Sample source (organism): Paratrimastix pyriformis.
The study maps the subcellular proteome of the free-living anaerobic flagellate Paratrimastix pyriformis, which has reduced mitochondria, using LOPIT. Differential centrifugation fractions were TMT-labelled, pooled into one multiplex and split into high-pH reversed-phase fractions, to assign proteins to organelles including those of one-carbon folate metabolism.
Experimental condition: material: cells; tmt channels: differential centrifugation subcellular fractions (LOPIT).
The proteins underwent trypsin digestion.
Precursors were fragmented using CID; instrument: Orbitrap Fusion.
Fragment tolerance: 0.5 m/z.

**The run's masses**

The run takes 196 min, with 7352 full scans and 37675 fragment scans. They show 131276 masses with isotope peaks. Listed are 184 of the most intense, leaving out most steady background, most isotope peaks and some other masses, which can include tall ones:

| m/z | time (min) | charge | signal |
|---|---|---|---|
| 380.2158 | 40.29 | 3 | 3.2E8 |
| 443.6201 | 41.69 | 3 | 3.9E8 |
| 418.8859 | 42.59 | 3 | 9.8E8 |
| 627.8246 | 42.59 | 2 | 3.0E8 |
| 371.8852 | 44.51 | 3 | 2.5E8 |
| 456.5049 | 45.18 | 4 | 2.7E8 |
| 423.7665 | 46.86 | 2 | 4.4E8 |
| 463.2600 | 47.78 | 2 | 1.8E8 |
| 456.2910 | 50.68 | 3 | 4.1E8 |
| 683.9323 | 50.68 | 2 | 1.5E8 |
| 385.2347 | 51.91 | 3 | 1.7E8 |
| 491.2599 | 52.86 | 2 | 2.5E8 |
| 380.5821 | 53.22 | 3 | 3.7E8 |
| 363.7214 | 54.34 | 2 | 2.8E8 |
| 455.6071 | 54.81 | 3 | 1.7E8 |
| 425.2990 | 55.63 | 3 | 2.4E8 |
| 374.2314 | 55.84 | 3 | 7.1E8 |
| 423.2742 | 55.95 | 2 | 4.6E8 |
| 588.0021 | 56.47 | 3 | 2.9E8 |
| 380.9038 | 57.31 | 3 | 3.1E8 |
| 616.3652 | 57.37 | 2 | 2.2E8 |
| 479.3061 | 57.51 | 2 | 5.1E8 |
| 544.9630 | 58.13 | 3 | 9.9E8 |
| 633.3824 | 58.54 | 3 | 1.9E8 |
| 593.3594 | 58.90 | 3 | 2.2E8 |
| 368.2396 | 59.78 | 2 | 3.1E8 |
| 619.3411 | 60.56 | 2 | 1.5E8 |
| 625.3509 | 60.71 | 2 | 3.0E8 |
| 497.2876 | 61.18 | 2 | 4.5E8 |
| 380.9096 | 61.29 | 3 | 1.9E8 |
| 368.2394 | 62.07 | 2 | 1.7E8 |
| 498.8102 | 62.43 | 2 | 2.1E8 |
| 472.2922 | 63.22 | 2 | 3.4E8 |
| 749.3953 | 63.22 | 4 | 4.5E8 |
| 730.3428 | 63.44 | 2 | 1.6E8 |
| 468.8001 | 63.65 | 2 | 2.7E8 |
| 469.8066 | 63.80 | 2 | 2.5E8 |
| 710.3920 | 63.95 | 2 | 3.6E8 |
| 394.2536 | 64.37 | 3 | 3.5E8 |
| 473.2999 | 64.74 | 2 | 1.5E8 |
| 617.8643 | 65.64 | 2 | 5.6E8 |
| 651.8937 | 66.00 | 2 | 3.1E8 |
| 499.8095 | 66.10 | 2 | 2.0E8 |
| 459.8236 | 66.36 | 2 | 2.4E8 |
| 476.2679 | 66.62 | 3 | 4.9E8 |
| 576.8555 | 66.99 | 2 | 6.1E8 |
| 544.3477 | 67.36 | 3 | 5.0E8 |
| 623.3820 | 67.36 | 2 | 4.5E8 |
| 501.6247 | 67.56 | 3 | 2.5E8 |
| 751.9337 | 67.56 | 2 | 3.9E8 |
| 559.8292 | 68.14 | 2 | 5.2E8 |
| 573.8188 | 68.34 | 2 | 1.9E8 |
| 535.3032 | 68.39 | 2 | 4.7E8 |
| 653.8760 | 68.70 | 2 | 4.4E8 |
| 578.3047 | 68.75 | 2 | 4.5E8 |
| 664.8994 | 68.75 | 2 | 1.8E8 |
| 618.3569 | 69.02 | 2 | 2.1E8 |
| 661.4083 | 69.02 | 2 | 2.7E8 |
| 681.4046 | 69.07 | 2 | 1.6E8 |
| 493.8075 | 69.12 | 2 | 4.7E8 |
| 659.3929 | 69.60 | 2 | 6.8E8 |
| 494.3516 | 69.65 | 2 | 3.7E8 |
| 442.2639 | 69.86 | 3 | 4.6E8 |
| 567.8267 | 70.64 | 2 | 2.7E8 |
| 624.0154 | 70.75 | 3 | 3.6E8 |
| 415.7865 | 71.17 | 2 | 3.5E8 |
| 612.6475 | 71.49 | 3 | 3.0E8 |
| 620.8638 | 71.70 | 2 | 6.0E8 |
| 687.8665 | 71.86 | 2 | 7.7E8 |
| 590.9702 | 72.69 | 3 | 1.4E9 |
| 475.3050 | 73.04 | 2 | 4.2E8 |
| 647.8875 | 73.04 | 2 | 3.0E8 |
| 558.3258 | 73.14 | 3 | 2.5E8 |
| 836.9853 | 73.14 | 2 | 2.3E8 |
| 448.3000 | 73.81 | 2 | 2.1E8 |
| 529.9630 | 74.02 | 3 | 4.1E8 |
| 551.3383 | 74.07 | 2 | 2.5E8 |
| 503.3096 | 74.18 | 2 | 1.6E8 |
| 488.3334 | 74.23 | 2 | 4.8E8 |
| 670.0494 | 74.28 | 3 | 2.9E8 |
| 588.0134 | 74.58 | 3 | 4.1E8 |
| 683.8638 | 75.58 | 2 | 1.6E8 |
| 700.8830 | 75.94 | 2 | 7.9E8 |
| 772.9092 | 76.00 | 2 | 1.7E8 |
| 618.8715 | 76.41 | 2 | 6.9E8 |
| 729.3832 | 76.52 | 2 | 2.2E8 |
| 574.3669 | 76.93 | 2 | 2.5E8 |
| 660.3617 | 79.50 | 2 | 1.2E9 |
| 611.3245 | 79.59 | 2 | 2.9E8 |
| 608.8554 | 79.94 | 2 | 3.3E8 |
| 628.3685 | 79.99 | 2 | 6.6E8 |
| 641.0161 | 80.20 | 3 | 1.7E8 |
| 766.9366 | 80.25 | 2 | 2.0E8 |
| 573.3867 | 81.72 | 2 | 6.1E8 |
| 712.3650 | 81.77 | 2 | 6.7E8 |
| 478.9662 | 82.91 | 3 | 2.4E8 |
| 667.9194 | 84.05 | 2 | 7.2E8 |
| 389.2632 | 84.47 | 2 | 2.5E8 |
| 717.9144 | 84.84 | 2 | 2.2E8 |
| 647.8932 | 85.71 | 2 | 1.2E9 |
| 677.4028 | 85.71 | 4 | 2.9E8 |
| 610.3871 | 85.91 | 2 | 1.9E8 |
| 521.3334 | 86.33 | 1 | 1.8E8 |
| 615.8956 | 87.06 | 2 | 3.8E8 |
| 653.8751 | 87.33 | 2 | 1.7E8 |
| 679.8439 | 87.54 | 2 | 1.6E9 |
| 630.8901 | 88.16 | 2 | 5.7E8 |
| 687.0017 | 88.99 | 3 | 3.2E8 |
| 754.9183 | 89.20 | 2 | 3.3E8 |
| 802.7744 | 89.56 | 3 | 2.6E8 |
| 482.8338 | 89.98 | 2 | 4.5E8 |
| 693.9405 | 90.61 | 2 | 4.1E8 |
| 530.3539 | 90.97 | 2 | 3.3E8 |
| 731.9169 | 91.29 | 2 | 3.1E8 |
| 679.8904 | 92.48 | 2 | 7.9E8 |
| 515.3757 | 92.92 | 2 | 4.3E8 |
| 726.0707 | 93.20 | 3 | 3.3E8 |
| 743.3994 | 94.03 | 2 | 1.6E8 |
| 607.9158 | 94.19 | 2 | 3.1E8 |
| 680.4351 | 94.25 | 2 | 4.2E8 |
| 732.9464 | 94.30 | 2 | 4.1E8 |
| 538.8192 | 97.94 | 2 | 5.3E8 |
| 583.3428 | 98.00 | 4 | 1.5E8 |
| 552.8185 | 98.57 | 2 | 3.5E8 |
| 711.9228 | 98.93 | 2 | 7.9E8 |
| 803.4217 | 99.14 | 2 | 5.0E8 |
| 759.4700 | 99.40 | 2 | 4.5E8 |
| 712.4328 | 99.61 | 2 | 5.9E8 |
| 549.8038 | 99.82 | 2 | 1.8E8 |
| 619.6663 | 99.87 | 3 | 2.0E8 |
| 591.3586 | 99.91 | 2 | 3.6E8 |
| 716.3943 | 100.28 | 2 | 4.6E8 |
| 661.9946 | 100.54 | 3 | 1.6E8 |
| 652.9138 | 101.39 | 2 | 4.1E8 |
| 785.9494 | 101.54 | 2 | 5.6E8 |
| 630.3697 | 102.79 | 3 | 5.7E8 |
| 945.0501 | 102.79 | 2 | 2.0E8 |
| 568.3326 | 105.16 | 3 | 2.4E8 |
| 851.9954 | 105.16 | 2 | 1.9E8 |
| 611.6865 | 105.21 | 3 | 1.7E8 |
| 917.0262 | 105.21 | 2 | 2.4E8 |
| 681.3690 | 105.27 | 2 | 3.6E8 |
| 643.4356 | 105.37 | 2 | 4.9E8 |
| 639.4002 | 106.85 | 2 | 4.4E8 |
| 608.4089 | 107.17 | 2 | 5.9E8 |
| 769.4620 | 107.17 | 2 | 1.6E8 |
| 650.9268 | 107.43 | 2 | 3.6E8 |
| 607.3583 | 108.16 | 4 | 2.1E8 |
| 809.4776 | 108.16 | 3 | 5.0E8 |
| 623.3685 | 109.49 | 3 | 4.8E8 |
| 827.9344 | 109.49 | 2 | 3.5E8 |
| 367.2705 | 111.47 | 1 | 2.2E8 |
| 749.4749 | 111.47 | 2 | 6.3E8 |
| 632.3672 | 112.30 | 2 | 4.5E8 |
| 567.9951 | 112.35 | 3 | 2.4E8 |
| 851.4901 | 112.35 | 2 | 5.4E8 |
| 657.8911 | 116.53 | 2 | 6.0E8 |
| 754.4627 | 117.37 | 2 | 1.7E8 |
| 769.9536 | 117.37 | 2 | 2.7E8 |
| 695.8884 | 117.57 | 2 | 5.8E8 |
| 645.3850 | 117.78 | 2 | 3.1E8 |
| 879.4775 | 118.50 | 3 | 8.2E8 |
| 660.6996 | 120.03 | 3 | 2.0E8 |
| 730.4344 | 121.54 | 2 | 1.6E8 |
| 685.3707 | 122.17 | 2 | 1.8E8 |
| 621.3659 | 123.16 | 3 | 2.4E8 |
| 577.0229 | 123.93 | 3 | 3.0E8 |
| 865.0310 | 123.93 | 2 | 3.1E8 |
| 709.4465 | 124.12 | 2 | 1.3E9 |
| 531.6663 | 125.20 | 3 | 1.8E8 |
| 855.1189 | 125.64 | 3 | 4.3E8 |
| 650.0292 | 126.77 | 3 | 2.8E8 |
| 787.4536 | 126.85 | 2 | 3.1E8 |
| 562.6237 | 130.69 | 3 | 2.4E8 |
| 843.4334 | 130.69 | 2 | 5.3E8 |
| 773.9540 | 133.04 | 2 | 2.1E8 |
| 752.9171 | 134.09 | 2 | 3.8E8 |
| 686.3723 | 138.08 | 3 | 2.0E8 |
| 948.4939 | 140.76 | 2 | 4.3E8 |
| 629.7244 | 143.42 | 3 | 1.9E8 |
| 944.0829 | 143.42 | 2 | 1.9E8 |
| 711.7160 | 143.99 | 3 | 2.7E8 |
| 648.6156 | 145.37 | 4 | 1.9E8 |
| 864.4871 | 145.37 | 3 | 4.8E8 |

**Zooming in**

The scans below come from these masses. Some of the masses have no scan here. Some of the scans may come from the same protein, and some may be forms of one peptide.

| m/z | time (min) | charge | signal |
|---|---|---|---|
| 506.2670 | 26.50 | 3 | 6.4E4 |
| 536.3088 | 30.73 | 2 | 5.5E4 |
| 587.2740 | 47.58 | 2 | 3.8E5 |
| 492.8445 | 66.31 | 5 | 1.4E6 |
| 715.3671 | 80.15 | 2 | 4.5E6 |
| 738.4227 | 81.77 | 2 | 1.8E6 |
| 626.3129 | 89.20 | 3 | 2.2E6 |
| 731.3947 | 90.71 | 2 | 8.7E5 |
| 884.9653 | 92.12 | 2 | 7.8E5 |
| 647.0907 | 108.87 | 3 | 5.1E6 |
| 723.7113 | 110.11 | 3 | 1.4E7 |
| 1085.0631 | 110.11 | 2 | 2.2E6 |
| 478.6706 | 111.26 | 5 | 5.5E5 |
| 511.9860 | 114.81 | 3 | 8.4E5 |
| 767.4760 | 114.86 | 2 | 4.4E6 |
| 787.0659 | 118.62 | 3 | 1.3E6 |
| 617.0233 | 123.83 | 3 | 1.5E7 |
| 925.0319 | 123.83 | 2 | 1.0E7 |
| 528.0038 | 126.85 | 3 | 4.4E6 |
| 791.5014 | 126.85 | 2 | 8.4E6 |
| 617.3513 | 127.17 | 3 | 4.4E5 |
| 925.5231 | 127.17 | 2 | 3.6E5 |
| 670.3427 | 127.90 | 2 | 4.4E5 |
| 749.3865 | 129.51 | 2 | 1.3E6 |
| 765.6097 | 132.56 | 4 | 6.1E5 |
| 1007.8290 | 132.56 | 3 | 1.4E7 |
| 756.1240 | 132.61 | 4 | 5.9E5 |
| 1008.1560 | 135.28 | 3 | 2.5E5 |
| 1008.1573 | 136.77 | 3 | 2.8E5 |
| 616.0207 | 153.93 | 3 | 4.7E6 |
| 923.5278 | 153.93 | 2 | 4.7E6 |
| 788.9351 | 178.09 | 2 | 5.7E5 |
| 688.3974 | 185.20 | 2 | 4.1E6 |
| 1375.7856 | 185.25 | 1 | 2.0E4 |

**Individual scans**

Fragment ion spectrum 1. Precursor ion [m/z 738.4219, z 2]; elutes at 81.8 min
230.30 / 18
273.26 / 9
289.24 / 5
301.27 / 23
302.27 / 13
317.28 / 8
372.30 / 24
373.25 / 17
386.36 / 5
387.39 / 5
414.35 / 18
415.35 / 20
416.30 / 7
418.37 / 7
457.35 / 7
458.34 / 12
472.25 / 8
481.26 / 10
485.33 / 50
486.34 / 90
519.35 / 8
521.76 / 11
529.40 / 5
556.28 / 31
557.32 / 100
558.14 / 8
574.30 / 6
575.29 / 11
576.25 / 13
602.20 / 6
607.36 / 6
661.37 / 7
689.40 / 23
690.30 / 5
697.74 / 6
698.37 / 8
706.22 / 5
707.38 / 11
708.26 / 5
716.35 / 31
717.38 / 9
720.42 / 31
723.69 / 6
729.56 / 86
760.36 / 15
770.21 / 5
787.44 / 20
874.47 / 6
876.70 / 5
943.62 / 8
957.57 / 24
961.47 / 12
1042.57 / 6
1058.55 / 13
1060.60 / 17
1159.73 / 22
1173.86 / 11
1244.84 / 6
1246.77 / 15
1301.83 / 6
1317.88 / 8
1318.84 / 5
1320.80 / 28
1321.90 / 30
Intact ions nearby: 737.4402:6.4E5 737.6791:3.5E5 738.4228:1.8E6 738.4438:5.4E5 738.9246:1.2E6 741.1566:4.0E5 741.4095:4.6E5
Top hit: [TMT6plex]-STTGIANSVLAGR (firm, 99%)
From: Narbonolide/10-deoxymethynolide synthase PikA1 (PAPYR_8948, A0ABQ8U9J5)
Peak labels:
a(1)	289.24
b(1)	317.28
y(4)	416.30
b(2)	418.37
b(3)	519.35
b(4)	576.25
a(5)	661.37
b(5)	689.40
b(5) M+1	690.30
y(7)-H2O	698.37
y(7)	716.35
y(7) M+1	717.38
parent-H2O++	729.56
b(6)	760.36
y(8)	787.44
b(7)	874.47
b(8)-H2O	943.62
y(10)	957.57
b(8)	961.47
b(9)-H2O	1042.57
y(11)	1058.55
b(9)	1060.60
y(12)	1159.73
b(11)	1244.84
b(12)	1301.83

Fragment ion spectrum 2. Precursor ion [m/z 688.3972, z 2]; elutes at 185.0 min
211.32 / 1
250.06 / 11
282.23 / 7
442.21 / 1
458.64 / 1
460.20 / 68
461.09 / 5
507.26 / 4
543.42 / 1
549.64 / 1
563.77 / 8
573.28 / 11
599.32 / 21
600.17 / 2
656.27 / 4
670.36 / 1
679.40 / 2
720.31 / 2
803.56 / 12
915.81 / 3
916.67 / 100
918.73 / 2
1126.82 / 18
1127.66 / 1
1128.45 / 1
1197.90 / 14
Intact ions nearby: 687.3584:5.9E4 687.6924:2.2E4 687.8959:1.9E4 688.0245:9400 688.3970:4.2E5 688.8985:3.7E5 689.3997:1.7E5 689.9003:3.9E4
Top hit: [TMT6plex]-ALELFLPIAC[Carbamidomethyl] (firm, 99%)
From: Narbonolide/10-deoxymethynolide synthase PikA1 (PAPYR_8948, A0ABQ8U9J5)
Peak labels:
y(2)	250.06
y(4)-H2O	442.21
y(4)	460.20
y(4) M+1	461.09
b(3)	543.42
y(5)	573.28
b(4)	656.27
parent-H2O++	679.40
b(5)	803.56
b(6)	916.67
b(8)	1126.82
b(8) M+1	1127.66
b(9)	1197.90

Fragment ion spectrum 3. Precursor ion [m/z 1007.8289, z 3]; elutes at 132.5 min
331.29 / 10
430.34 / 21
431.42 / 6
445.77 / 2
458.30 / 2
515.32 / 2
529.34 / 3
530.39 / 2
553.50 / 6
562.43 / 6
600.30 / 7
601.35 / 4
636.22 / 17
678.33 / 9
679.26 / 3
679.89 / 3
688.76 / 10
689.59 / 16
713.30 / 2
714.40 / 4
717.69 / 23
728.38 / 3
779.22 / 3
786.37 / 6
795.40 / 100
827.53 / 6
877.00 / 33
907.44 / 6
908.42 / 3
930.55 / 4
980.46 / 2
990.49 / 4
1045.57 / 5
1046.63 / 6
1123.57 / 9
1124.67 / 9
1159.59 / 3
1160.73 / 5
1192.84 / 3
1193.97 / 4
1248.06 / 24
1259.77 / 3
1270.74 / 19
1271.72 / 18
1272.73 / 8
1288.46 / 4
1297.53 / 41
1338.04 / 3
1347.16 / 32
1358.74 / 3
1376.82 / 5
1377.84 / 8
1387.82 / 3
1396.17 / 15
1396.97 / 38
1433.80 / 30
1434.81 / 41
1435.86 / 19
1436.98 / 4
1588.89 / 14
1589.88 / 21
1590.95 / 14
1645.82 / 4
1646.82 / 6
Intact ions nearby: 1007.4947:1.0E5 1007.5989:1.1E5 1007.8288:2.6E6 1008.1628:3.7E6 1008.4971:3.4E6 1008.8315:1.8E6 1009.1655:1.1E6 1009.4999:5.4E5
Top hit: [TMT6plex]-EVGYTQTDFYPDPSFDTTQAVVVGR (firm, 99%)
From: Narbonolide/10-deoxymethynolide synthase PikA1 (PAPYR_8948, A0ABQ8U9J5)
Peak labels:
y(3)	331.29
y(4)	430.34
y(4) M+1	431.42
b(2)	458.30
b(3)	515.32
y(5)	529.34
b(4)	678.33
b(4) M+1	679.26
y(13)-H2O++	679.89
y(13)++	688.76
b(10)++	717.69
y(7)	728.38
b(6)	907.44
b(6) M+1	908.42
y(9)	930.55
b(7)-H2O	990.49
y(10)	1045.57
b(16)++	1046.63
b(8)	1123.57
y(11)	1192.84
b(9)	1270.74
b(9) M+1	1271.72
y(13)-H2O	1358.74
y(13)	1376.82
b(23)++	1396.17
b(10)	1433.80
y(15)	1588.89
b(12)	1645.82

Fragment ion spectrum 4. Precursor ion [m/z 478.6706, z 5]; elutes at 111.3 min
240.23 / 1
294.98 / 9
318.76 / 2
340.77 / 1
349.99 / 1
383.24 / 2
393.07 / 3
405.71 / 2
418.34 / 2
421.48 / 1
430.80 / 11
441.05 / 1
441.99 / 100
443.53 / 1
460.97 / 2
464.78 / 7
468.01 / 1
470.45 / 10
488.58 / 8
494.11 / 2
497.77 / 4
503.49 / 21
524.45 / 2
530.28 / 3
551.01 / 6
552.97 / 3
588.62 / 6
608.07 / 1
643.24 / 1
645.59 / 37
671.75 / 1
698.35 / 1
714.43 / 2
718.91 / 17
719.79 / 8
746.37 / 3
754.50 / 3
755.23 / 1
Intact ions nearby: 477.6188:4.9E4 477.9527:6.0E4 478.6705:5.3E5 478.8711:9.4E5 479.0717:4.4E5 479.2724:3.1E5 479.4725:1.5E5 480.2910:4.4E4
Top hit: [TMT6plex]-LFAHHLVGANFAPAALFAHR (firm, 99%)
From: Narbonolide/10-deoxymethynolide synthase PikA1 (PAPYR_8948, A0ABQ8U9J5)
Peak labels:
b(5)++	418.34
b(10)+++	430.80
y(8)++	441.99
b(12)+++	503.49
b(7)++	524.45
y(4)	530.28
y(10)++	551.01
b(8)++	552.97
b(9)++	588.62
b(10)++	645.59
b(11)++	718.91
b(12)++	754.50

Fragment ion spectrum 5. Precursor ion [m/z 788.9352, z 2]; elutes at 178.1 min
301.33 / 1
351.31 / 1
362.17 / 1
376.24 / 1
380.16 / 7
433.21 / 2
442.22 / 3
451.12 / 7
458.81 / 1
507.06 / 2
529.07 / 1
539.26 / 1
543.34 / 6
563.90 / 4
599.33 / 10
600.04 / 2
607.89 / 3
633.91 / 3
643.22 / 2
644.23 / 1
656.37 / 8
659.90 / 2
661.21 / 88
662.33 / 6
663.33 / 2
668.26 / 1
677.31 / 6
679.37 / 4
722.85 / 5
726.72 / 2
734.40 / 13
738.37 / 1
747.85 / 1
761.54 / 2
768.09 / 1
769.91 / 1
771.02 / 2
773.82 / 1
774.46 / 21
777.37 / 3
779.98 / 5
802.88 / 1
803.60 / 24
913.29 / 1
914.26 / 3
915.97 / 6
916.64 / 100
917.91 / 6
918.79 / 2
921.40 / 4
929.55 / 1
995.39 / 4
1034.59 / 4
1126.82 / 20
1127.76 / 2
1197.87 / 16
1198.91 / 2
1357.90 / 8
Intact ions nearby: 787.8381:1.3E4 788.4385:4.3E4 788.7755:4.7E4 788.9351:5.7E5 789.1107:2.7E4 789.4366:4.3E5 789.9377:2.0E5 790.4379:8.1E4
Compared with scan 2, the neutral mass is about 201.08 Da heavier. Recurring here: that scan's b(3), b(4), b(5), b(6), b(8) and b(9). Moved by the same mass: scan 2's y(2) to 451.12 (y(4) here), y(4) to 661.21 (y(6) here), y(5) to 774.46 (y(7) here).
Top hit: [TMT6plex]-ALELFLPIAC[Carbamidomethyl]SN (firm, 99%)
From: Narbonolide/10-deoxymethynolide synthase PikA1 (PAPYR_8948, A0ABQ8U9J5)
Peak labels:
y(3)	380.16
y(4)	451.12
b(3)	543.34
b(4)	656.37
y(6)	661.21
y(6) M+1	662.33
y(7)	774.46
parent-H2O++	779.98
b(5)	803.60
b(6)	916.64
y(8)	921.40
y(9)	1034.59
b(8)	1126.82
b(8) M+1	1127.76
b(9)	1197.87
b(9) M+1	1198.91
b(10)	1357.90

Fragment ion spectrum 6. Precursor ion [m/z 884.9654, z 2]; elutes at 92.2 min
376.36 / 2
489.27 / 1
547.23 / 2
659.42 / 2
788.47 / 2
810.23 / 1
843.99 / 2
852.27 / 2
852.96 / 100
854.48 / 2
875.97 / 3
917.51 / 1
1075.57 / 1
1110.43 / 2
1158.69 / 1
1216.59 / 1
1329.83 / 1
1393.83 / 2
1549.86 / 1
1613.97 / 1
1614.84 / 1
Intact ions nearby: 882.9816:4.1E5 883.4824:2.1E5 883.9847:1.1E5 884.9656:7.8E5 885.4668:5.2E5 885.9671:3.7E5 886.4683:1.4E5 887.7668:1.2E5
Top hit: [TMT6plex]-MGEM[Oxidation]SAEEGLLK[TMT6plex] (fair, 80%); [TMT6plex]-M[Oxidation]GEMSAEEGLLK[TMT6plex] (speculative, 10%)
The fragments leave the site open.
From: Narbonolide/10-deoxymethynolide synthase PikA1 (PAPYR_8948, A0ABQ8U9J5)
Peak labels under the best match:
y(2)	489.27
b(3)	547.23
y(4)	659.42
y(5)	788.47
b(6)	852.27
parent-H2O++	875.97
b(8)	1110.43

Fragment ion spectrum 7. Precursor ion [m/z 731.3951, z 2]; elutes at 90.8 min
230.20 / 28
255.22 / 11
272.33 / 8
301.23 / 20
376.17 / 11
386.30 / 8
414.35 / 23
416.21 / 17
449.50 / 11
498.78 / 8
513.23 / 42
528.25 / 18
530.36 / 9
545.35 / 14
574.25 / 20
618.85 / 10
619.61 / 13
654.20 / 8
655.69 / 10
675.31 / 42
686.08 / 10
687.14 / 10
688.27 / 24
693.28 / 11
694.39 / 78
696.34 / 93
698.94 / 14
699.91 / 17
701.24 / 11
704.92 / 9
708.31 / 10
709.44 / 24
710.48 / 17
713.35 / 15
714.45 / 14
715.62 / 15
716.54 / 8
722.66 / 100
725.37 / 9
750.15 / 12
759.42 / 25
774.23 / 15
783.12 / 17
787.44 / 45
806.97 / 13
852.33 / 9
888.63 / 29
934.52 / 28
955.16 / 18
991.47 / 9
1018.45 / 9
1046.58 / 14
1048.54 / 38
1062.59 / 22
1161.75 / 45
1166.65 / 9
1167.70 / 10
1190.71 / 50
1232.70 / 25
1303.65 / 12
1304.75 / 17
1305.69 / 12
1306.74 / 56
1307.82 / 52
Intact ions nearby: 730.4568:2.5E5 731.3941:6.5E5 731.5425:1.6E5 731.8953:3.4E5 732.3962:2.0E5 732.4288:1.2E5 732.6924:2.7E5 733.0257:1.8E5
Top hit: [TMT6plex]-ALC[Carbamidomethyl]NVFGAQPR (firm, 99%)
From: Narbonolide/10-deoxymethynolide synthase PikA1 (PAPYR_8948, A0ABQ8U9J5)
Peak labels:
y(2)-NH3	255.22
y(2)	272.33
b(1)	301.23
a(2)	386.30
b(2)	414.35
y(5)	528.25
b(3)	574.25
y(6)	675.31
b(4)	688.27
parent-H2O++	722.66
y(7)	774.23
b(5)	787.44
y(8)	888.63
b(6)	934.52
b(7)	991.47
y(9)	1048.54
b(8)	1062.59
y(10)	1161.75
b(9)	1190.71

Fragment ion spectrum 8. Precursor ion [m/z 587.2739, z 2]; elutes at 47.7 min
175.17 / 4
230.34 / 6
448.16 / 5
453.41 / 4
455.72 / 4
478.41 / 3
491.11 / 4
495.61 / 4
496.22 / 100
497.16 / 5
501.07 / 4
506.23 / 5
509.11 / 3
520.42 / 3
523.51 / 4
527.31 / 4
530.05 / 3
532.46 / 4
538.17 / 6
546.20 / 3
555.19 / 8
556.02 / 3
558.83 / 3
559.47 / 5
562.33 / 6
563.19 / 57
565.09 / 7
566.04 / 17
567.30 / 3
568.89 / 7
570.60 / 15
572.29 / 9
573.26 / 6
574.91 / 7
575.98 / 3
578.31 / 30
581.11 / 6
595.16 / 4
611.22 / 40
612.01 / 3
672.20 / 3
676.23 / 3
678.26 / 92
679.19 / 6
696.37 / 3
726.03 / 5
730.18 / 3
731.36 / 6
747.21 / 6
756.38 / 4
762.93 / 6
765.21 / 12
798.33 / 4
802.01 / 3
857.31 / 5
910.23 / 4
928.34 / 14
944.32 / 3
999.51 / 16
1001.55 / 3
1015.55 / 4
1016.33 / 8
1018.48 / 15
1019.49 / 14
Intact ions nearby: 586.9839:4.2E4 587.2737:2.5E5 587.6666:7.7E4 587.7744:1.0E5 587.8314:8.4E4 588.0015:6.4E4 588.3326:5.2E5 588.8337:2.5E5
Top hit: [TMT6plex]-SMDDSYAR (firm, 99%)
From: Narbonolide/10-deoxymethynolide synthase PikA1 (PAPYR_8948, A0ABQ8U9J5)
Peak labels:
y(1)	175.17
b(2)	448.16
y(4)	496.22
y(4) M+1	497.16
b(3)	563.19
parent-H2O++	578.31
y(5)	611.22
b(4)	678.26
b(4) M+1	679.19
b(5)-H2O	747.21
b(5)	765.21
y(7)	857.31
b(6)	928.34
b(7)	999.51

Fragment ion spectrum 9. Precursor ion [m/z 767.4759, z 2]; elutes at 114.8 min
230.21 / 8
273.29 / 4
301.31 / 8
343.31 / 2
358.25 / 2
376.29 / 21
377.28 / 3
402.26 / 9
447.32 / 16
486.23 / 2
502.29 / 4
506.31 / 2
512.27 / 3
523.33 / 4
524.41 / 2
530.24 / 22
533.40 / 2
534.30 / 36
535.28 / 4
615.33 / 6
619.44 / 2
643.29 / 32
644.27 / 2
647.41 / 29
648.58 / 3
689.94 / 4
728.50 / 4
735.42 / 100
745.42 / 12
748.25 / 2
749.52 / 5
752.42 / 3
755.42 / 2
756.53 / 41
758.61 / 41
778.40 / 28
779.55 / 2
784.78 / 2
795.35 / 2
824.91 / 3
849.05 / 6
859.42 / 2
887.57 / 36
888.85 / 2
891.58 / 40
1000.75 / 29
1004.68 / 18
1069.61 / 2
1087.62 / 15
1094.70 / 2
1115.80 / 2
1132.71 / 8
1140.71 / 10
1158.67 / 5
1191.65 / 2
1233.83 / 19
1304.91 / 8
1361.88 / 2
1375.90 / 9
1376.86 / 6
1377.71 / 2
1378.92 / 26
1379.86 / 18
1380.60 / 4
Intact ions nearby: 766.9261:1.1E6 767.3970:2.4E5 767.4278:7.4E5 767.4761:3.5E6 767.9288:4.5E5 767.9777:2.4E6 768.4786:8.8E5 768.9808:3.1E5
Top hit: [TMT6plex]-ATQLLMLSAK[TMT6plex] (firm, 99%)
From: Narbonolide/10-deoxymethynolide synthase PikA1 (PAPYR_8948, A0ABQ8U9J5)
Peak labels:
a(1)	273.29
b(1)	301.31
y(1)-H2O	358.25
y(1)	376.29
y(1) M+1	377.28
b(2)	402.26
y(2)	447.32
a(3)	502.29
b(3)-H2O	512.27
b(3)	530.24
y(3)	534.30
y(3) M+1	535.28
a(4)	615.33
b(4)	643.29
b(4) M+1	644.27
y(4)	647.41
y(4) M+1	648.58
a(5)	728.50
b(5)	756.53
parent-H2O++	758.61
y(5)	778.40
y(5) M+1	779.55
b(6)	887.57
y(6)	891.58
b(7)	1000.75
y(7)	1004.68
b(8)-H2O	1069.61
b(8)	1087.62
y(8)-NH3	1115.80
y(8)	1132.71
b(9)-H2O	1140.71
b(9)	1158.67
y(9)	1233.83

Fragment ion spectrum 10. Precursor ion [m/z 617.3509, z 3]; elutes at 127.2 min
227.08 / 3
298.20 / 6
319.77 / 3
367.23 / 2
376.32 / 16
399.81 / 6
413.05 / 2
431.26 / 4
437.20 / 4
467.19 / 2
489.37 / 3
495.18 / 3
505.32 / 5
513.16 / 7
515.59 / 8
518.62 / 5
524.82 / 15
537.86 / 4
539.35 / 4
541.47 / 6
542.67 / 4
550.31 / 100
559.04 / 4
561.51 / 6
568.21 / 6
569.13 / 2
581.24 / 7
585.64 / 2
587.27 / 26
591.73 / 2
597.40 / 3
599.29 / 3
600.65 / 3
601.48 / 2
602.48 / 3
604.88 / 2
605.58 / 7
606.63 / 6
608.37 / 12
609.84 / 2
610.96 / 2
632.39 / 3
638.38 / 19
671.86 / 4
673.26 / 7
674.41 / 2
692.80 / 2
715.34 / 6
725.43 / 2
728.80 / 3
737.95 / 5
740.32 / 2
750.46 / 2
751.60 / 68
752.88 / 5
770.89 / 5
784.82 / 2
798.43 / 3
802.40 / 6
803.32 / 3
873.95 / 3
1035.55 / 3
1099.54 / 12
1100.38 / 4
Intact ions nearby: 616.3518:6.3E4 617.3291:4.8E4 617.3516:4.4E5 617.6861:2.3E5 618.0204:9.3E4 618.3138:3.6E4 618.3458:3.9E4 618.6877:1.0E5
Top hit: [TMT6plex]-VPIVIPQ[Deamidated]ASQPWER (good, 95%)
From: Narbonolide/10-deoxymethynolide synthase PikA1 (PAPYR_8948, A0ABQ8U9J5)
Peak labels:
b(5)++	376.32
y(7)++	437.20
b(7)++	489.37
b(8)++	524.82
b(3)	539.35
y(9)++	550.31
y(4)	587.27
b(10)++	632.39
b(4)	638.38
y(5)	715.34
b(5)	751.60
y(6)	802.40
y(6) M+1	803.32
y(9)	1099.54
y(9) M+1	1100.38

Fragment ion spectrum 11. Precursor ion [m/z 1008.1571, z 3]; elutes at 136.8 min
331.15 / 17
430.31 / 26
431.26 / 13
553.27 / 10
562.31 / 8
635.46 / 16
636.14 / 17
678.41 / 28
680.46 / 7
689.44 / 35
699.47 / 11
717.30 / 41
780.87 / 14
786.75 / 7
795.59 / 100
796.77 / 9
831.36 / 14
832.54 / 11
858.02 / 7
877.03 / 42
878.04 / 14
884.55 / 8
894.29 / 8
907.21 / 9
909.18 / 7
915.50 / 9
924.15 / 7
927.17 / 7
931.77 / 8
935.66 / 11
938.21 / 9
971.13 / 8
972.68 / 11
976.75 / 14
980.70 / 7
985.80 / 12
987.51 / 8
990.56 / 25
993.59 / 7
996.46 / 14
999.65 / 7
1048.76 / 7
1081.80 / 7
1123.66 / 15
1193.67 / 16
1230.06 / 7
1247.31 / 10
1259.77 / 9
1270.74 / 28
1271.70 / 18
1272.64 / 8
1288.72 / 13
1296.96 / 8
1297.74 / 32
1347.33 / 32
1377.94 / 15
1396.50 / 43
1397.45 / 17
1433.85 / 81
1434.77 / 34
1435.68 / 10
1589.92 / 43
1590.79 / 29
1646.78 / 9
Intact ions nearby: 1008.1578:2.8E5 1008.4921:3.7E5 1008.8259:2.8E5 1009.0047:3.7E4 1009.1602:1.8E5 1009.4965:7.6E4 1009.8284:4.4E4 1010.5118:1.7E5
Relative to scan 3, the neutral mass is about 0.98 Da heavier. Shared peaks include scan 3's b(4), b(8), b(9), b(10), b(23)++ and y(4).
Top hit: [TMT6plex]-EVGYTQTDFYPDPSFDTTQ[Deamidated]AVVVGR (fair, 80%); anything else (speculative, 20%)
From: Narbonolide/10-deoxymethynolide synthase PikA1 (PAPYR_8948, A0ABQ8U9J5), if the peptide is right
Peak labels:
y(3) or a(1)	331.15
y(4)	430.31
b(8)++	562.31
b(9)++	636.14
b(4)	678.41
y(13)-H2O++	680.46
y(13)++	689.44
y(15)-H2O++	786.75
y(15)++	795.59
y(16)++	877.03
b(14)++	915.50
y(9)	931.77
b(7)-H2O	990.56
b(8)	1123.66
y(11)	1193.67
b(9)	1270.74
b(9) M+1	1271.70
y(13)	1377.94
b(23)++	1396.50
b(10)	1433.85
b(10) M+1	1434.77
y(15)	1589.92
y(15) M+1	1590.79

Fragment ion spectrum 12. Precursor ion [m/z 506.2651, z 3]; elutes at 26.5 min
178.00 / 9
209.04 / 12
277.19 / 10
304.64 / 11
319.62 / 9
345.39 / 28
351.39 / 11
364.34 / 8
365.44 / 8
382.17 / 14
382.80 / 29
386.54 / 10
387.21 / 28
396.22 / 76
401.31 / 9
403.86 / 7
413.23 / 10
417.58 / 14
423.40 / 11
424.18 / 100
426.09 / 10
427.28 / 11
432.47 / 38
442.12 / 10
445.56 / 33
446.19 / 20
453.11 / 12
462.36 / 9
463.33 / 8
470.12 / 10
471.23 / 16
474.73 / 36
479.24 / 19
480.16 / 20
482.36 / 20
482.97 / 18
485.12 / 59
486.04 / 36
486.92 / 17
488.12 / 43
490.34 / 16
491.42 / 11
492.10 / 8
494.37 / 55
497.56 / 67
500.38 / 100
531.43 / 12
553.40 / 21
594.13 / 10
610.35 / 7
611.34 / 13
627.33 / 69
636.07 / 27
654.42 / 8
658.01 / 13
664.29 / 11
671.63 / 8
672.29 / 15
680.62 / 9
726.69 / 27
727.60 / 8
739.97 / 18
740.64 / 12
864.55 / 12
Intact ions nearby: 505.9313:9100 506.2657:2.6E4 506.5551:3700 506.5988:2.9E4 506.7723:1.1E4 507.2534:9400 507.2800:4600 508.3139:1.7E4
Top hit: [TMT6plex]-DHATHVDVTHR (firm, 99%)
From: Narbonolide/10-deoxymethynolide synthase PikA1 (PAPYR_8948, A0ABQ8U9J5)
Peak labels:
b(3)++	277.19
b(1)	345.39
b(5)++	396.22
y(3)	413.23
y(7)++	432.47
b(6)++	445.56
b(2)	482.36
y(8)++	482.97
b(7)-H2O++ or y(4)-H2O	494.37
parent-H2O+++	500.38
b(3)	553.40
y(5)-NH3	610.35
y(5)	627.33
b(4)	654.42

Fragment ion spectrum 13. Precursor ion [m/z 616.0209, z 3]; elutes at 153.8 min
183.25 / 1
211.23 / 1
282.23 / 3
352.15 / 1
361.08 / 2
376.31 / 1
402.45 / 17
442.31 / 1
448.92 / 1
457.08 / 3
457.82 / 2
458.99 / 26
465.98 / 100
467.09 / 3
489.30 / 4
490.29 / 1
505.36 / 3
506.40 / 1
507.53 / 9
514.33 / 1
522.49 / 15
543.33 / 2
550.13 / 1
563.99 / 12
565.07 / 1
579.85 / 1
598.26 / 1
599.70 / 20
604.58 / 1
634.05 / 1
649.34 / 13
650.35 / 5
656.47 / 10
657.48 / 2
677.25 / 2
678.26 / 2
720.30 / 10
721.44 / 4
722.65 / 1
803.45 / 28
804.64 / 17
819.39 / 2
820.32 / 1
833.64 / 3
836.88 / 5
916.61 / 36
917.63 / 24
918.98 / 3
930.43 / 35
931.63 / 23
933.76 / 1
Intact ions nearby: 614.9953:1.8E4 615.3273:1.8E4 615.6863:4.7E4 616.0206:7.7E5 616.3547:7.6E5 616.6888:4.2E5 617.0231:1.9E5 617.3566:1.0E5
Relative to scan 5, this peptide measures about 269.19 Da heavier. The peaks in common include scan 5's b(4), b(5) and b(6). Shifted by that mass: that scan's y(3) to 649.34 (y(5) here), y(4) to 720.30 (y(6) here), y(6) to 930.43 (y(8) here).
Top hit: [TMT6plex]-ALELFLPIAC[Carbamidomethyl]SNLR (firm, 99%)
From: Narbonolide/10-deoxymethynolide synthase PikA1 (PAPYR_8948, A0ABQ8U9J5)
Peak labels:
y(3) or b(5)++	402.45
b(6)++	458.99
y(8)++	465.98
y(4)	489.30
y(4) M+1	490.29
b(7)++	507.53
y(9)++	522.49
b(8)++	563.99
b(9)++	599.70
y(5)	649.34
y(5) M+1	650.35
b(4)	656.47
b(4) M+1	657.48
y(6)	720.30
y(6) M+1	721.44
b(5)	803.45
b(5) M+1	804.64
y(7)	833.64
b(13)++	836.88
b(6)	916.61
b(6) M+1	917.63
y(8)	930.43
y(8) M+1	931.63

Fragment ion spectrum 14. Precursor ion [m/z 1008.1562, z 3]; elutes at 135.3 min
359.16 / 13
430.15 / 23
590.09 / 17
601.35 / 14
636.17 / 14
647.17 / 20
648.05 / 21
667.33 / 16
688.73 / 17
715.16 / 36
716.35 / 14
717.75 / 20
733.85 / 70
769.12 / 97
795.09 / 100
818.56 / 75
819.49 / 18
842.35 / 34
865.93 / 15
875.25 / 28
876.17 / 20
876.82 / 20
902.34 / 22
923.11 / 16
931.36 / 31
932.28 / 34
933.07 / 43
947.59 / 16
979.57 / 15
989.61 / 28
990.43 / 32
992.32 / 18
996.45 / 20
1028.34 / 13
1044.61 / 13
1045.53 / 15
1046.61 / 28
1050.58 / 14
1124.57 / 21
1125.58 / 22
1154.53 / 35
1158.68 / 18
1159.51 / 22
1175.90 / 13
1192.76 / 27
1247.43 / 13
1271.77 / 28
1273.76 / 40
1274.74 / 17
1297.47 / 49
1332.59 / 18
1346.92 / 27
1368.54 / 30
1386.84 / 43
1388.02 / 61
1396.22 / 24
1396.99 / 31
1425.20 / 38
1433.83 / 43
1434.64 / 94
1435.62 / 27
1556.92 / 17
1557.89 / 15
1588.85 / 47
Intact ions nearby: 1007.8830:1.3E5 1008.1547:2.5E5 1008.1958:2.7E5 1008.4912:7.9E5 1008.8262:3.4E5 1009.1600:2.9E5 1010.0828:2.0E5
Compared with scan 3, the neutral mass is about 0.98 Da heavier. Shared peaks include that scan's b(23)++, y(10), y(11), y(13)++ and y(15).
Top hit: [TMT6plex]-EVGYTQ[Deamidated]TDFYPDPSFDTTQAVVVGR (fair, 75%); anything else (speculative, 25%)
From: Narbonolide/10-deoxymethynolide synthase PikA1 (PAPYR_8948, A0ABQ8U9J5), if the peptide is right
Peak labels:
b(1)	359.16
y(4) or a(2)	430.15
y(13)++	688.73
y(15)++	795.09
y(16)++	876.82
b(15)++	989.61
y(10)	1045.53
b(8)	1124.57
y(11)	1192.76
b(20)++	1247.43
b(9)	1271.77
b(21)++	1297.47
y(24)++	1332.59
b(22)++	1346.92
b(23)++	1396.22
b(10)	1434.64
b(10) M+1	1435.62
y(15)	1588.85

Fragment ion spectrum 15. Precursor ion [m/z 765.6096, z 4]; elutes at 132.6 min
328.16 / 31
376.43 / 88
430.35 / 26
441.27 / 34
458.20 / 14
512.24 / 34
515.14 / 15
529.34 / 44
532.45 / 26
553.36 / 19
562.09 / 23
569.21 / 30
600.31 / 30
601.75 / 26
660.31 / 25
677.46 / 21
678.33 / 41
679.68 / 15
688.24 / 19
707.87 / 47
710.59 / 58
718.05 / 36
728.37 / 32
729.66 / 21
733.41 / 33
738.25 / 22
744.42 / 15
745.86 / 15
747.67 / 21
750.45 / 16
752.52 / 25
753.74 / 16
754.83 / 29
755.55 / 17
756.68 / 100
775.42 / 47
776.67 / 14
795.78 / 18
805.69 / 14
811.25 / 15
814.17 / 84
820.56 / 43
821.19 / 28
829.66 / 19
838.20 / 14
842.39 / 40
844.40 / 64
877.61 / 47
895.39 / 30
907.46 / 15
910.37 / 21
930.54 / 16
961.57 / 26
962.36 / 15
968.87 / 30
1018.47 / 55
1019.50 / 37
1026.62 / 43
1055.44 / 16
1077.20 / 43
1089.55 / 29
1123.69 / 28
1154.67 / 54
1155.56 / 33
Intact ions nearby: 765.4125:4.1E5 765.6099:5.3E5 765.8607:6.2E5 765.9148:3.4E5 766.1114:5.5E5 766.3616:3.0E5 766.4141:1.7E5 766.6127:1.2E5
Relative to scan 3, the neutral mass is about 37.94 Da heavier. The peaks in common include that scan's b(2), b(3), b(4), b(6), b(8), y(5), y(7) and y(9).
Top hit: [TMT6plex]-EVGYTQTDFYPDPSFDTTQAVVVGR with a calcium ion in place of two protons (+37.947 Da) (unlocalised) (good, 90%)
From: Narbonolide/10-deoxymethynolide synthase PikA1 (PAPYR_8948, A0ABQ8U9J5)
Peak labels:
y(4) or a(2)	430.35
b(2)	458.20
b(3)	515.14
y(5)	529.34
y(6)	600.31
b(4)-H2O	660.31
b(4)	678.33
y(7)	728.37
y(15)++	814.17
y(8)	829.66
b(12)++	842.39
y(16)++	895.39
b(6)	907.46
y(9)	930.54
y(17)++	968.87
y(18)++	1026.62
y(19)++	1077.20
b(8)	1123.69

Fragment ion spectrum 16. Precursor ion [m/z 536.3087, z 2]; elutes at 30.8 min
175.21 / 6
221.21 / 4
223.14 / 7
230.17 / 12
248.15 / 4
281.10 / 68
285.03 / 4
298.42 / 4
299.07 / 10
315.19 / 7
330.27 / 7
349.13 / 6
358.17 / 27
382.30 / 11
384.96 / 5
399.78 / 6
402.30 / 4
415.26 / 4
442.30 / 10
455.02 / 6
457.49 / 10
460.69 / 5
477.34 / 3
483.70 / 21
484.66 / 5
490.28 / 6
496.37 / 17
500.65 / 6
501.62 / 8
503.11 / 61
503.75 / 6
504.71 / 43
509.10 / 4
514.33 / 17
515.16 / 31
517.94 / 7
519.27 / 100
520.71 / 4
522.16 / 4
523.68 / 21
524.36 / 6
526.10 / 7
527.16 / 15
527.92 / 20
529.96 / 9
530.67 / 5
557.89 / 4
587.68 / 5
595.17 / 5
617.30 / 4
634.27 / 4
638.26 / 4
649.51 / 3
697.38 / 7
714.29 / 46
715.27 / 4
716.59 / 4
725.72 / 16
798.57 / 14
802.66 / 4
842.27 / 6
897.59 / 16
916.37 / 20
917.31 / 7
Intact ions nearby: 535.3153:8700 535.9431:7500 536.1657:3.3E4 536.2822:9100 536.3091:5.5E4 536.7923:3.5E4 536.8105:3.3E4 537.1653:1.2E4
Top hit: [TMT6plex]-QPNQTVR (firm, 99%)
From: Narbonolide/10-deoxymethynolide synthase PikA1 (PAPYR_8948, A0ABQ8U9J5)
Peak labels:
y(1)	175.21
a(1)	330.27
b(1)	358.17
y(4)	503.11
parent-H2O++	527.16
y(5)	617.30
y(6)	714.29
y(6) M+1	715.27
b(5)	798.57
b(6)	897.59

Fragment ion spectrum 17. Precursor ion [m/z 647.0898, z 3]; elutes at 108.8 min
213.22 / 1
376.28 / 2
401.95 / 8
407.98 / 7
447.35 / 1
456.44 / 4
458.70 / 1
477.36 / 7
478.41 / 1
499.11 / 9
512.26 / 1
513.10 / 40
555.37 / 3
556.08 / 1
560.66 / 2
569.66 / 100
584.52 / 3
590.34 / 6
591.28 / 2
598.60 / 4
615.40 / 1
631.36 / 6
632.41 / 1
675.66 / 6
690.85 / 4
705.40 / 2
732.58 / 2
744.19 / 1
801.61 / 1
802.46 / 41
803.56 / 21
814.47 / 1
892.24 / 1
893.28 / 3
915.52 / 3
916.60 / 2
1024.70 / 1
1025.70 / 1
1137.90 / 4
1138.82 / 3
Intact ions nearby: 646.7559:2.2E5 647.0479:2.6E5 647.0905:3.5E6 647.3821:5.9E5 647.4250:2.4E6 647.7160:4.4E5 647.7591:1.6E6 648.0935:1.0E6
Top hit: [TMT6plex]-K[TMT6plex]LNPLIPDITK[TMT6plex] (firm, 99%)
From: Narbonolide/10-deoxymethynolide synthase PikA1 (PAPYR_8948, A0ABQ8U9J5)
Peak labels:
y(1)	376.28
y(5)++	401.95
b(3)++	407.98
b(4)++	456.44
y(2)	477.36
y(2) M+1	478.41
b(5)++	513.10
b(6)++	569.66
y(3)	590.34
y(3) M+1	591.28
b(8)++	675.66
y(4)	705.40
y(5)	802.46
y(5) M+1	803.56
y(6)	915.52
b(5)	1024.70
b(6)	1137.90
b(6) M+1	1138.82

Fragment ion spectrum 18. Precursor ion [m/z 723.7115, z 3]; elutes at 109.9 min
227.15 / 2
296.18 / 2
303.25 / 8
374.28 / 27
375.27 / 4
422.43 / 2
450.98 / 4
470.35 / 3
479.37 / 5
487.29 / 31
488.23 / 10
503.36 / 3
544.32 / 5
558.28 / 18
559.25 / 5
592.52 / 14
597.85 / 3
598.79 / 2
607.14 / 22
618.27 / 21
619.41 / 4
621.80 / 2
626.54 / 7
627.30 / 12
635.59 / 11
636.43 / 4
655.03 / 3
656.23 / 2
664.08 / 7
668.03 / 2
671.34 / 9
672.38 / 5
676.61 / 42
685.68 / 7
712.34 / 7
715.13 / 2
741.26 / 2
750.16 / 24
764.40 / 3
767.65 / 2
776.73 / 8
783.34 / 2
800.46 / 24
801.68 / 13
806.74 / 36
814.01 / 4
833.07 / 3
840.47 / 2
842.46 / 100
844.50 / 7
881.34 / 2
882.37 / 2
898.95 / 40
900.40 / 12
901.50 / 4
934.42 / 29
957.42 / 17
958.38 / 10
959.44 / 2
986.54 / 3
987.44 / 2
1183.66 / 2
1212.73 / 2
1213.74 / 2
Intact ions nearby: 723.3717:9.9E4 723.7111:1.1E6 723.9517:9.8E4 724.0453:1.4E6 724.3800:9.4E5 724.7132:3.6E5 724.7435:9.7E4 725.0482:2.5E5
Top hit: [TMT6plex]-AMADPQGGPESVELALAQR (firm, 99%)
From: Narbonolide/10-deoxymethynolide synthase PikA1 (PAPYR_8948, A0ABQ8U9J5)
Peak labels:
y(2)	303.25
y(3)	374.28
y(3) M+1	375.27
y(4)	487.29
y(4) M+1	488.23
b(3)	503.36
y(5)	558.28
y(5) M+1	559.25
b(10)++	592.52
y(11)++	607.14
b(4)	618.27
b(4) M+1	619.41
y(12)++ or b(11)++	635.59
y(6)	671.34
y(6) M+1	672.38
b(12)-H2O++	676.61
b(13)++	750.16
y(15)++	776.73
y(7)	800.46
b(14)++	806.74
b(16)++	898.95
b(7)	900.40
b(7) M+1	901.50
b(17)++	934.42
b(8)	957.42
b(8) M+1	958.38
y(9)	986.54
y(9) M+1	987.44
b(10)	1183.66
y(11)	1212.73
y(11) M+1	1213.74

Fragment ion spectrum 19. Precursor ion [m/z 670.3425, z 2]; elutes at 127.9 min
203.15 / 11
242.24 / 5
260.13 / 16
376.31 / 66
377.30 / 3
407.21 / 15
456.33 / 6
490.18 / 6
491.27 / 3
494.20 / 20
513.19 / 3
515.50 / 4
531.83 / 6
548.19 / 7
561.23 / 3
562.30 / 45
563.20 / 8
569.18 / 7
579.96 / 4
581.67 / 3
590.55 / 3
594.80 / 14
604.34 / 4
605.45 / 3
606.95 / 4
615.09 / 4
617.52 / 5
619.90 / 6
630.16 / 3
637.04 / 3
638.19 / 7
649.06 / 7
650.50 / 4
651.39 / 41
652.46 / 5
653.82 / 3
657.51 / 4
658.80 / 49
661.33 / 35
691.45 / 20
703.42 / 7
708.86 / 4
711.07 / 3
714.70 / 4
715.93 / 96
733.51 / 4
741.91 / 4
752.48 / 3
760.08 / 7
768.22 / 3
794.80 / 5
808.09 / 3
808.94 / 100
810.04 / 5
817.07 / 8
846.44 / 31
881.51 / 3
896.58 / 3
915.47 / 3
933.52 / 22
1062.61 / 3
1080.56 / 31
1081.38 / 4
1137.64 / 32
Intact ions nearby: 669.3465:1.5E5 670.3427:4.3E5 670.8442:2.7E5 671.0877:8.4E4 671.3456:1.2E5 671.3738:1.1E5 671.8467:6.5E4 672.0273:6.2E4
Top hit: [TMT6plex]-M[Oxidation]ADLGLSFGPS (firm, 99%)
From: Narbonolide/10-deoxymethynolide synthase PikA1 (PAPYR_8948, A0ABQ8U9J5)
Peak labels:
y(2)	203.15
y(3)	260.13
y(4)	407.21
y(5)	494.20
parent-H2O++	661.33
b(5)	733.51
b(6)	846.44
b(7)-H2O	915.47
b(7)	933.52
b(8)-H2O	1062.61
b(8)	1080.56
b(8) M+1	1081.38
b(9)	1137.64

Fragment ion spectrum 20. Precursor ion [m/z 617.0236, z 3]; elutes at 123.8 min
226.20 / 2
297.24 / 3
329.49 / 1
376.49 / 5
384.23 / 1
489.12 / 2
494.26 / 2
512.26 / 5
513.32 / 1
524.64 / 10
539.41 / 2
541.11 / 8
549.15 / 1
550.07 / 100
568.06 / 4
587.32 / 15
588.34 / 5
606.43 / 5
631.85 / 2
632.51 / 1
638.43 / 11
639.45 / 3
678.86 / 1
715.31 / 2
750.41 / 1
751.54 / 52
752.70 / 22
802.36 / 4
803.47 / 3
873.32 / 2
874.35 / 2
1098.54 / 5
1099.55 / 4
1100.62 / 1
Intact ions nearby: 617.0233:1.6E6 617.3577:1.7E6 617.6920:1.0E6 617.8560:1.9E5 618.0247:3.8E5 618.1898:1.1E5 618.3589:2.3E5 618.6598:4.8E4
Compared with scan 10, the neutral mass is about 0.98 Da lighter. The peaks in common include that scan's b(3), b(4), b(5), b(8)++, y(4), y(5), y(6) and y(9)++.
Top hit: [TMT6plex]-VPIVIPQASQPWER (firm, 99%)
From: Narbonolide/10-deoxymethynolide synthase PikA1 (PAPYR_8948, A0ABQ8U9J5)
Peak labels:
b(8)++	524.64
b(3)	539.41
y(9)++	550.07
b(9)++	568.06
y(4)	587.32
y(4) M+1	588.34
y(10)++	606.43
b(4)	638.43
b(4) M+1	639.45
y(5)	715.31
b(5)	751.54
b(5) M+1	752.70
y(6)	802.36
y(6) M+1	803.47
y(9)	1098.54
y(9) M+1	1099.55

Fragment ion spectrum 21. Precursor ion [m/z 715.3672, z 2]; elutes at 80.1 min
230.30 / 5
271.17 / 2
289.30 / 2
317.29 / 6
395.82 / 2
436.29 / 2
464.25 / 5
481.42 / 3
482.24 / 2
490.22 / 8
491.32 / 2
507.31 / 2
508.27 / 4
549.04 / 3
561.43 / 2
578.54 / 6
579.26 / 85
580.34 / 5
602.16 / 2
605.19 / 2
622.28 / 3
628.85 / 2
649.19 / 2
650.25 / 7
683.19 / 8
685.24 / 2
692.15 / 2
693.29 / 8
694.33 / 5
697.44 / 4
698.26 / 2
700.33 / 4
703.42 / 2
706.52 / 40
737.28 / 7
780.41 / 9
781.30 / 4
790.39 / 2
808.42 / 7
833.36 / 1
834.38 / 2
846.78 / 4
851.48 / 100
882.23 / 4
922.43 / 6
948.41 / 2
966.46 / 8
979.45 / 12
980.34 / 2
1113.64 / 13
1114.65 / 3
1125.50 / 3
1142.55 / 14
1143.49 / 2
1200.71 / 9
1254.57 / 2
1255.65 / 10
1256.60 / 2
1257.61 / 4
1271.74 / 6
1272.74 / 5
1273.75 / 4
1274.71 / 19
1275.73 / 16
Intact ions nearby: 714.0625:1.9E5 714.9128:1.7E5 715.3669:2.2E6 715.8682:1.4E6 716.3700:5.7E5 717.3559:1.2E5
Top hit: [TMT6plex]-SFDASANGYIR (firm, 99%)
From: Narbonolide/10-deoxymethynolide synthase PikA1 (PAPYR_8948, A0ABQ8U9J5)
Peak labels:
b(1)	317.29
a(2)	436.29
b(2)	464.25
y(4)-H2O	490.22
y(4)	508.27
b(3)	579.26
b(3) M+1	580.34
b(4)	650.25
y(6)	693.29
parent-H2O++	706.52
b(5)	737.28
y(7)	780.41
y(7) M+1	781.30
b(6)-H2O	790.39
b(6)	808.42
y(8)	851.48
b(7)	922.43
y(9)-H2O	948.41
y(9)	966.46
b(8)	979.45
b(8) M+1	980.34
y(10)	1113.64
y(10) M+1	1114.65
b(9)-NH3	1125.50
b(9)	1142.55
b(9) M+1	1143.49
b(10)	1255.65
b(10) M+1	1256.60

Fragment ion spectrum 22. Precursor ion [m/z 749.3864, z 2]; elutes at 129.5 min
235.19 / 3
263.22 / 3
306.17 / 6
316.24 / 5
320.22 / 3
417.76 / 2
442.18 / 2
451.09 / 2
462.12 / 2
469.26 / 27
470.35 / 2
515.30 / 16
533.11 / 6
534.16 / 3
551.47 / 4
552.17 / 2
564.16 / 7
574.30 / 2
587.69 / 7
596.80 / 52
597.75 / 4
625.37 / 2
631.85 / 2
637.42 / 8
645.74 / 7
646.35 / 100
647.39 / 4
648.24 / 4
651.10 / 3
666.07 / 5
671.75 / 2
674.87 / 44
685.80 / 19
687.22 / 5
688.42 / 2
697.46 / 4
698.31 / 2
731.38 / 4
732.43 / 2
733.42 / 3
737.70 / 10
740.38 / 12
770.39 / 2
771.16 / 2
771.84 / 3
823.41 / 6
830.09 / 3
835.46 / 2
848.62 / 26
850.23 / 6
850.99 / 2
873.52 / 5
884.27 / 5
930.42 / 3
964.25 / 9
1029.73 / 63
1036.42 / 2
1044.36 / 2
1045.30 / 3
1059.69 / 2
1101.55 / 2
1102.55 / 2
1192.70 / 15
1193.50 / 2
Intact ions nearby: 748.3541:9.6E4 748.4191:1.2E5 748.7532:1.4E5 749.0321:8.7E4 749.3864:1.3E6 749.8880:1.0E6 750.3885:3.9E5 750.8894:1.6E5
Top hit: [TMT6plex]-VMNTPTGVYVGM (firm, 99%)
From: Narbonolide/10-deoxymethynolide synthase PikA1 (PAPYR_8948, A0ABQ8U9J5)
Peak labels:
y(3)	306.17
y(4)	469.26
y(4) M+1	470.35
b(3)	574.30
y(6)	625.37
parent-H2O++	740.38
y(8)	823.41
b(6)	873.52
b(7)	930.42
b(8)	1029.73
b(9)	1192.70

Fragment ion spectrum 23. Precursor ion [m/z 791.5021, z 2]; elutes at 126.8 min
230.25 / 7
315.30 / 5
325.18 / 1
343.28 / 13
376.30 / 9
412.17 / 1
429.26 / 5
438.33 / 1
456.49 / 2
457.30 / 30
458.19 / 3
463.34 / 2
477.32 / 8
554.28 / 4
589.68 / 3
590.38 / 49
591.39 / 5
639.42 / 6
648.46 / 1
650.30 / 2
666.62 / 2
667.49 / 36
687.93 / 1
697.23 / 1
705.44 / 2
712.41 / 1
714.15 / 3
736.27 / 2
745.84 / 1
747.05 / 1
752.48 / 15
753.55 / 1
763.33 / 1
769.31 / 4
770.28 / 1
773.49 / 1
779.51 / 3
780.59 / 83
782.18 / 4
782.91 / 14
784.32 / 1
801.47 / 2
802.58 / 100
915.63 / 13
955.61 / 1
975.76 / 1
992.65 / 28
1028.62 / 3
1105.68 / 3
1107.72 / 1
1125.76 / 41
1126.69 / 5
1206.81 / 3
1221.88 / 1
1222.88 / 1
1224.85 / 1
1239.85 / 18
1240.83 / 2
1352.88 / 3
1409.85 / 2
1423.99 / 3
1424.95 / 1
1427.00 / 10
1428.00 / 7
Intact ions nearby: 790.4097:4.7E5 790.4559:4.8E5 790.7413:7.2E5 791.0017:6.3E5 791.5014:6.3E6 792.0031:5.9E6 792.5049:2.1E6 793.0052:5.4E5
Against scan 17, the neutral mass is about 357.26 Da lighter. The peaks in common include that scan's y(1), y(2), y(3), y(4), y(5) and y(6). Shifted by that mass: that scan's b(5) to 667.49 (b(4) here), b(6) to 780.59 (b(5) here).
Top hit: [TMT6plex]-LNPLIPDITK[TMT6plex] (firm, 99%)
From: Narbonolide/10-deoxymethynolide synthase PikA1 (PAPYR_8948, A0ABQ8U9J5)
Peak labels:
a(1)	315.30
b(1)	343.28
y(1)	376.30
a(2)	429.26
b(2)	457.30
b(2) M+1	458.19
y(2)	477.32
y(3)	590.38
y(3) M+1	591.39
a(4)	639.42
b(4)	667.49
y(4)	705.44
a(5)	752.48
b(5)	780.59
y(5)	802.58
y(6)	915.63
b(7)	992.65
y(7)	1028.62
b(8)	1105.68
y(8)	1125.76
y(8) M+1	1126.69
b(9)	1206.81
y(9)	1239.85
y(9) M+1	1240.83

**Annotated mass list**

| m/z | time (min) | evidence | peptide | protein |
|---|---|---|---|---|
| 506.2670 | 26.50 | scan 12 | [TMT6plex]-DHATHVDVTHR | Narbonolide/10-deoxymethynolide synthase PikA1 (A0ABQ8U9J5) |
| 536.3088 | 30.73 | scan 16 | [TMT6plex]-QPNQTVR | Narbonolide/10-deoxymethynolide synthase PikA1 (A0ABQ8U9J5) |
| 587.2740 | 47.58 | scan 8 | [TMT6plex]-SMDDSYAR | Narbonolide/10-deoxymethynolide synthase PikA1 (A0ABQ8U9J5) |
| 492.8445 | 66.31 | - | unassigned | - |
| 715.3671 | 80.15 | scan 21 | [TMT6plex]-SFDASANGYIR | Narbonolide/10-deoxymethynolide synthase PikA1 (A0ABQ8U9J5) |
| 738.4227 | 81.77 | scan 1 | [TMT6plex]-STTGIANSVLAGR | Narbonolide/10-deoxymethynolide synthase PikA1 (A0ABQ8U9J5) |
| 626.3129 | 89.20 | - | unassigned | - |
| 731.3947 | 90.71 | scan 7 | [TMT6plex]-ALC[Carbamidomethyl]NVFGAQPR | Narbonolide/10-deoxymethynolide synthase PikA1 (A0ABQ8U9J5) |
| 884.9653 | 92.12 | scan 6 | [TMT6plex]-MGEM[Oxidation]SAEEGLLK[TMT6plex] (site uncertain) | Narbonolide/10-deoxymethynolide synthase PikA1 (A0ABQ8U9J5) |
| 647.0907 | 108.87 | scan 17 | [TMT6plex]-K[TMT6plex]LNPLIPDITK[TMT6plex] | Narbonolide/10-deoxymethynolide synthase PikA1 (A0ABQ8U9J5) |
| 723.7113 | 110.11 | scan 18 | [TMT6plex]-AMADPQGGPESVELALAQR | Narbonolide/10-deoxymethynolide synthase PikA1 (A0ABQ8U9J5) |
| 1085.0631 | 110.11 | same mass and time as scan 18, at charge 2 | [TMT6plex]-AMADPQGGPESVELALAQR | Narbonolide/10-deoxymethynolide synthase PikA1 (A0ABQ8U9J5) |
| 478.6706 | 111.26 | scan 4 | [TMT6plex]-LFAHHLVGANFAPAALFAHR | Narbonolide/10-deoxymethynolide synthase PikA1 (A0ABQ8U9J5) |
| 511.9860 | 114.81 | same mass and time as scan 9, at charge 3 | [TMT6plex]-ATQLLMLSAK[TMT6plex] | Narbonolide/10-deoxymethynolide synthase PikA1 (A0ABQ8U9J5) |
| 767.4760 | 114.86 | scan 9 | [TMT6plex]-ATQLLMLSAK[TMT6plex] | Narbonolide/10-deoxymethynolide synthase PikA1 (A0ABQ8U9J5) |
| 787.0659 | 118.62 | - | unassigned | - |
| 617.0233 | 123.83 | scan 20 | [TMT6plex]-VPIVIPQASQPWER | Narbonolide/10-deoxymethynolide synthase PikA1 (A0ABQ8U9J5) |
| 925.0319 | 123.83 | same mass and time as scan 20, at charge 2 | [TMT6plex]-VPIVIPQASQPWER | Narbonolide/10-deoxymethynolide synthase PikA1 (A0ABQ8U9J5) |
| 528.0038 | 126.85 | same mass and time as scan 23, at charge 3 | [TMT6plex]-LNPLIPDITK[TMT6plex] | Narbonolide/10-deoxymethynolide synthase PikA1 (A0ABQ8U9J5) |
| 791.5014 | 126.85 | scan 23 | [TMT6plex]-LNPLIPDITK[TMT6plex] | Narbonolide/10-deoxymethynolide synthase PikA1 (A0ABQ8U9J5) |
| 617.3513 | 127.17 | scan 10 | [TMT6plex]-VPIVIPQ[Deamidated]ASQPWER | Narbonolide/10-deoxymethynolide synthase PikA1 (A0ABQ8U9J5) |
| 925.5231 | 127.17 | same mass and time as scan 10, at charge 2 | [TMT6plex]-VPIVIPQ[Deamidated]ASQPWER | Narbonolide/10-deoxymethynolide synthase PikA1 (A0ABQ8U9J5) |
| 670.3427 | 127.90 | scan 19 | [TMT6plex]-M[Oxidation]ADLGLSFGPS | Narbonolide/10-deoxymethynolide synthase PikA1 (A0ABQ8U9J5) |
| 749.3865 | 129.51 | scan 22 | [TMT6plex]-VMNTPTGVYVGM | Narbonolide/10-deoxymethynolide synthase PikA1 (A0ABQ8U9J5) |
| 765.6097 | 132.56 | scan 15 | [TMT6plex]-EVGYTQTDFYPDPSFDTTQAVVVGR with a calcium ion in place of two protons (+37.947 Da); the site is not settled | Narbonolide/10-deoxymethynolide synthase PikA1 (A0ABQ8U9J5) |
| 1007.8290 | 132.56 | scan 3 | [TMT6plex]-EVGYTQTDFYPDPSFDTTQAVVVGR | Narbonolide/10-deoxymethynolide synthase PikA1 (A0ABQ8U9J5) |
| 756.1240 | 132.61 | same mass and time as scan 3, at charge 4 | [TMT6plex]-EVGYTQTDFYPDPSFDTTQAVVVGR | Narbonolide/10-deoxymethynolide synthase PikA1 (A0ABQ8U9J5) |
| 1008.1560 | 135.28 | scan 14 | [TMT6plex]-EVGYTQ[Deamidated]TDFYPDPSFDTTQAVVVGR (uncertain) | Narbonolide/10-deoxymethynolide synthase PikA1 (A0ABQ8U9J5), if the peptide is right |
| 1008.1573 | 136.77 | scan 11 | [TMT6plex]-EVGYTQTDFYPDPSFDTTQ[Deamidated]AVVVGR (uncertain) | Narbonolide/10-deoxymethynolide synthase PikA1 (A0ABQ8U9J5), if the peptide is right |
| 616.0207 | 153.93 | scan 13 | [TMT6plex]-ALELFLPIAC[Carbamidomethyl]SNLR | Narbonolide/10-deoxymethynolide synthase PikA1 (A0ABQ8U9J5) |
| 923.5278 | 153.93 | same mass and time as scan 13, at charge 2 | [TMT6plex]-ALELFLPIAC[Carbamidomethyl]SNLR | Narbonolide/10-deoxymethynolide synthase PikA1 (A0ABQ8U9J5) |
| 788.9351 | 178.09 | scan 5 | [TMT6plex]-ALELFLPIAC[Carbamidomethyl]SN | Narbonolide/10-deoxymethynolide synthase PikA1 (A0ABQ8U9J5) |
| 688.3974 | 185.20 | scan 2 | [TMT6plex]-ALELFLPIAC[Carbamidomethyl] | Narbonolide/10-deoxymethynolide synthase PikA1 (A0ABQ8U9J5) |
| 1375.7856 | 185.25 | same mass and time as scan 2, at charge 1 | [TMT6plex]-ALELFLPIAC[Carbamidomethyl] | Narbonolide/10-deoxymethynolide synthase PikA1 (A0ABQ8U9J5) |

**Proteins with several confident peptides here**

- Scans 1, 2, 3, 4, 5, 6, 7, 8, 9, 10, 12, 13, 15, 16, 17, 18, 19, 20, 21, 22 and 23: 19 peptides of Narbonolide/10-deoxymethynolide synthase PikA1 (PAPYR_8948, A0ABQ8U9J5). These scans cover residues 8917-8927, 9390-9401, 9422-9434, 9505-9515, 9601-9611, 9656-9680, 9725-9734, 10156-10175, 10359-10377, 10437-10450, 10662-10673, 10704-10722, 10780-10786 and 10941-10965 of its 17079 residues. Scans 11 and 14 may belong here too.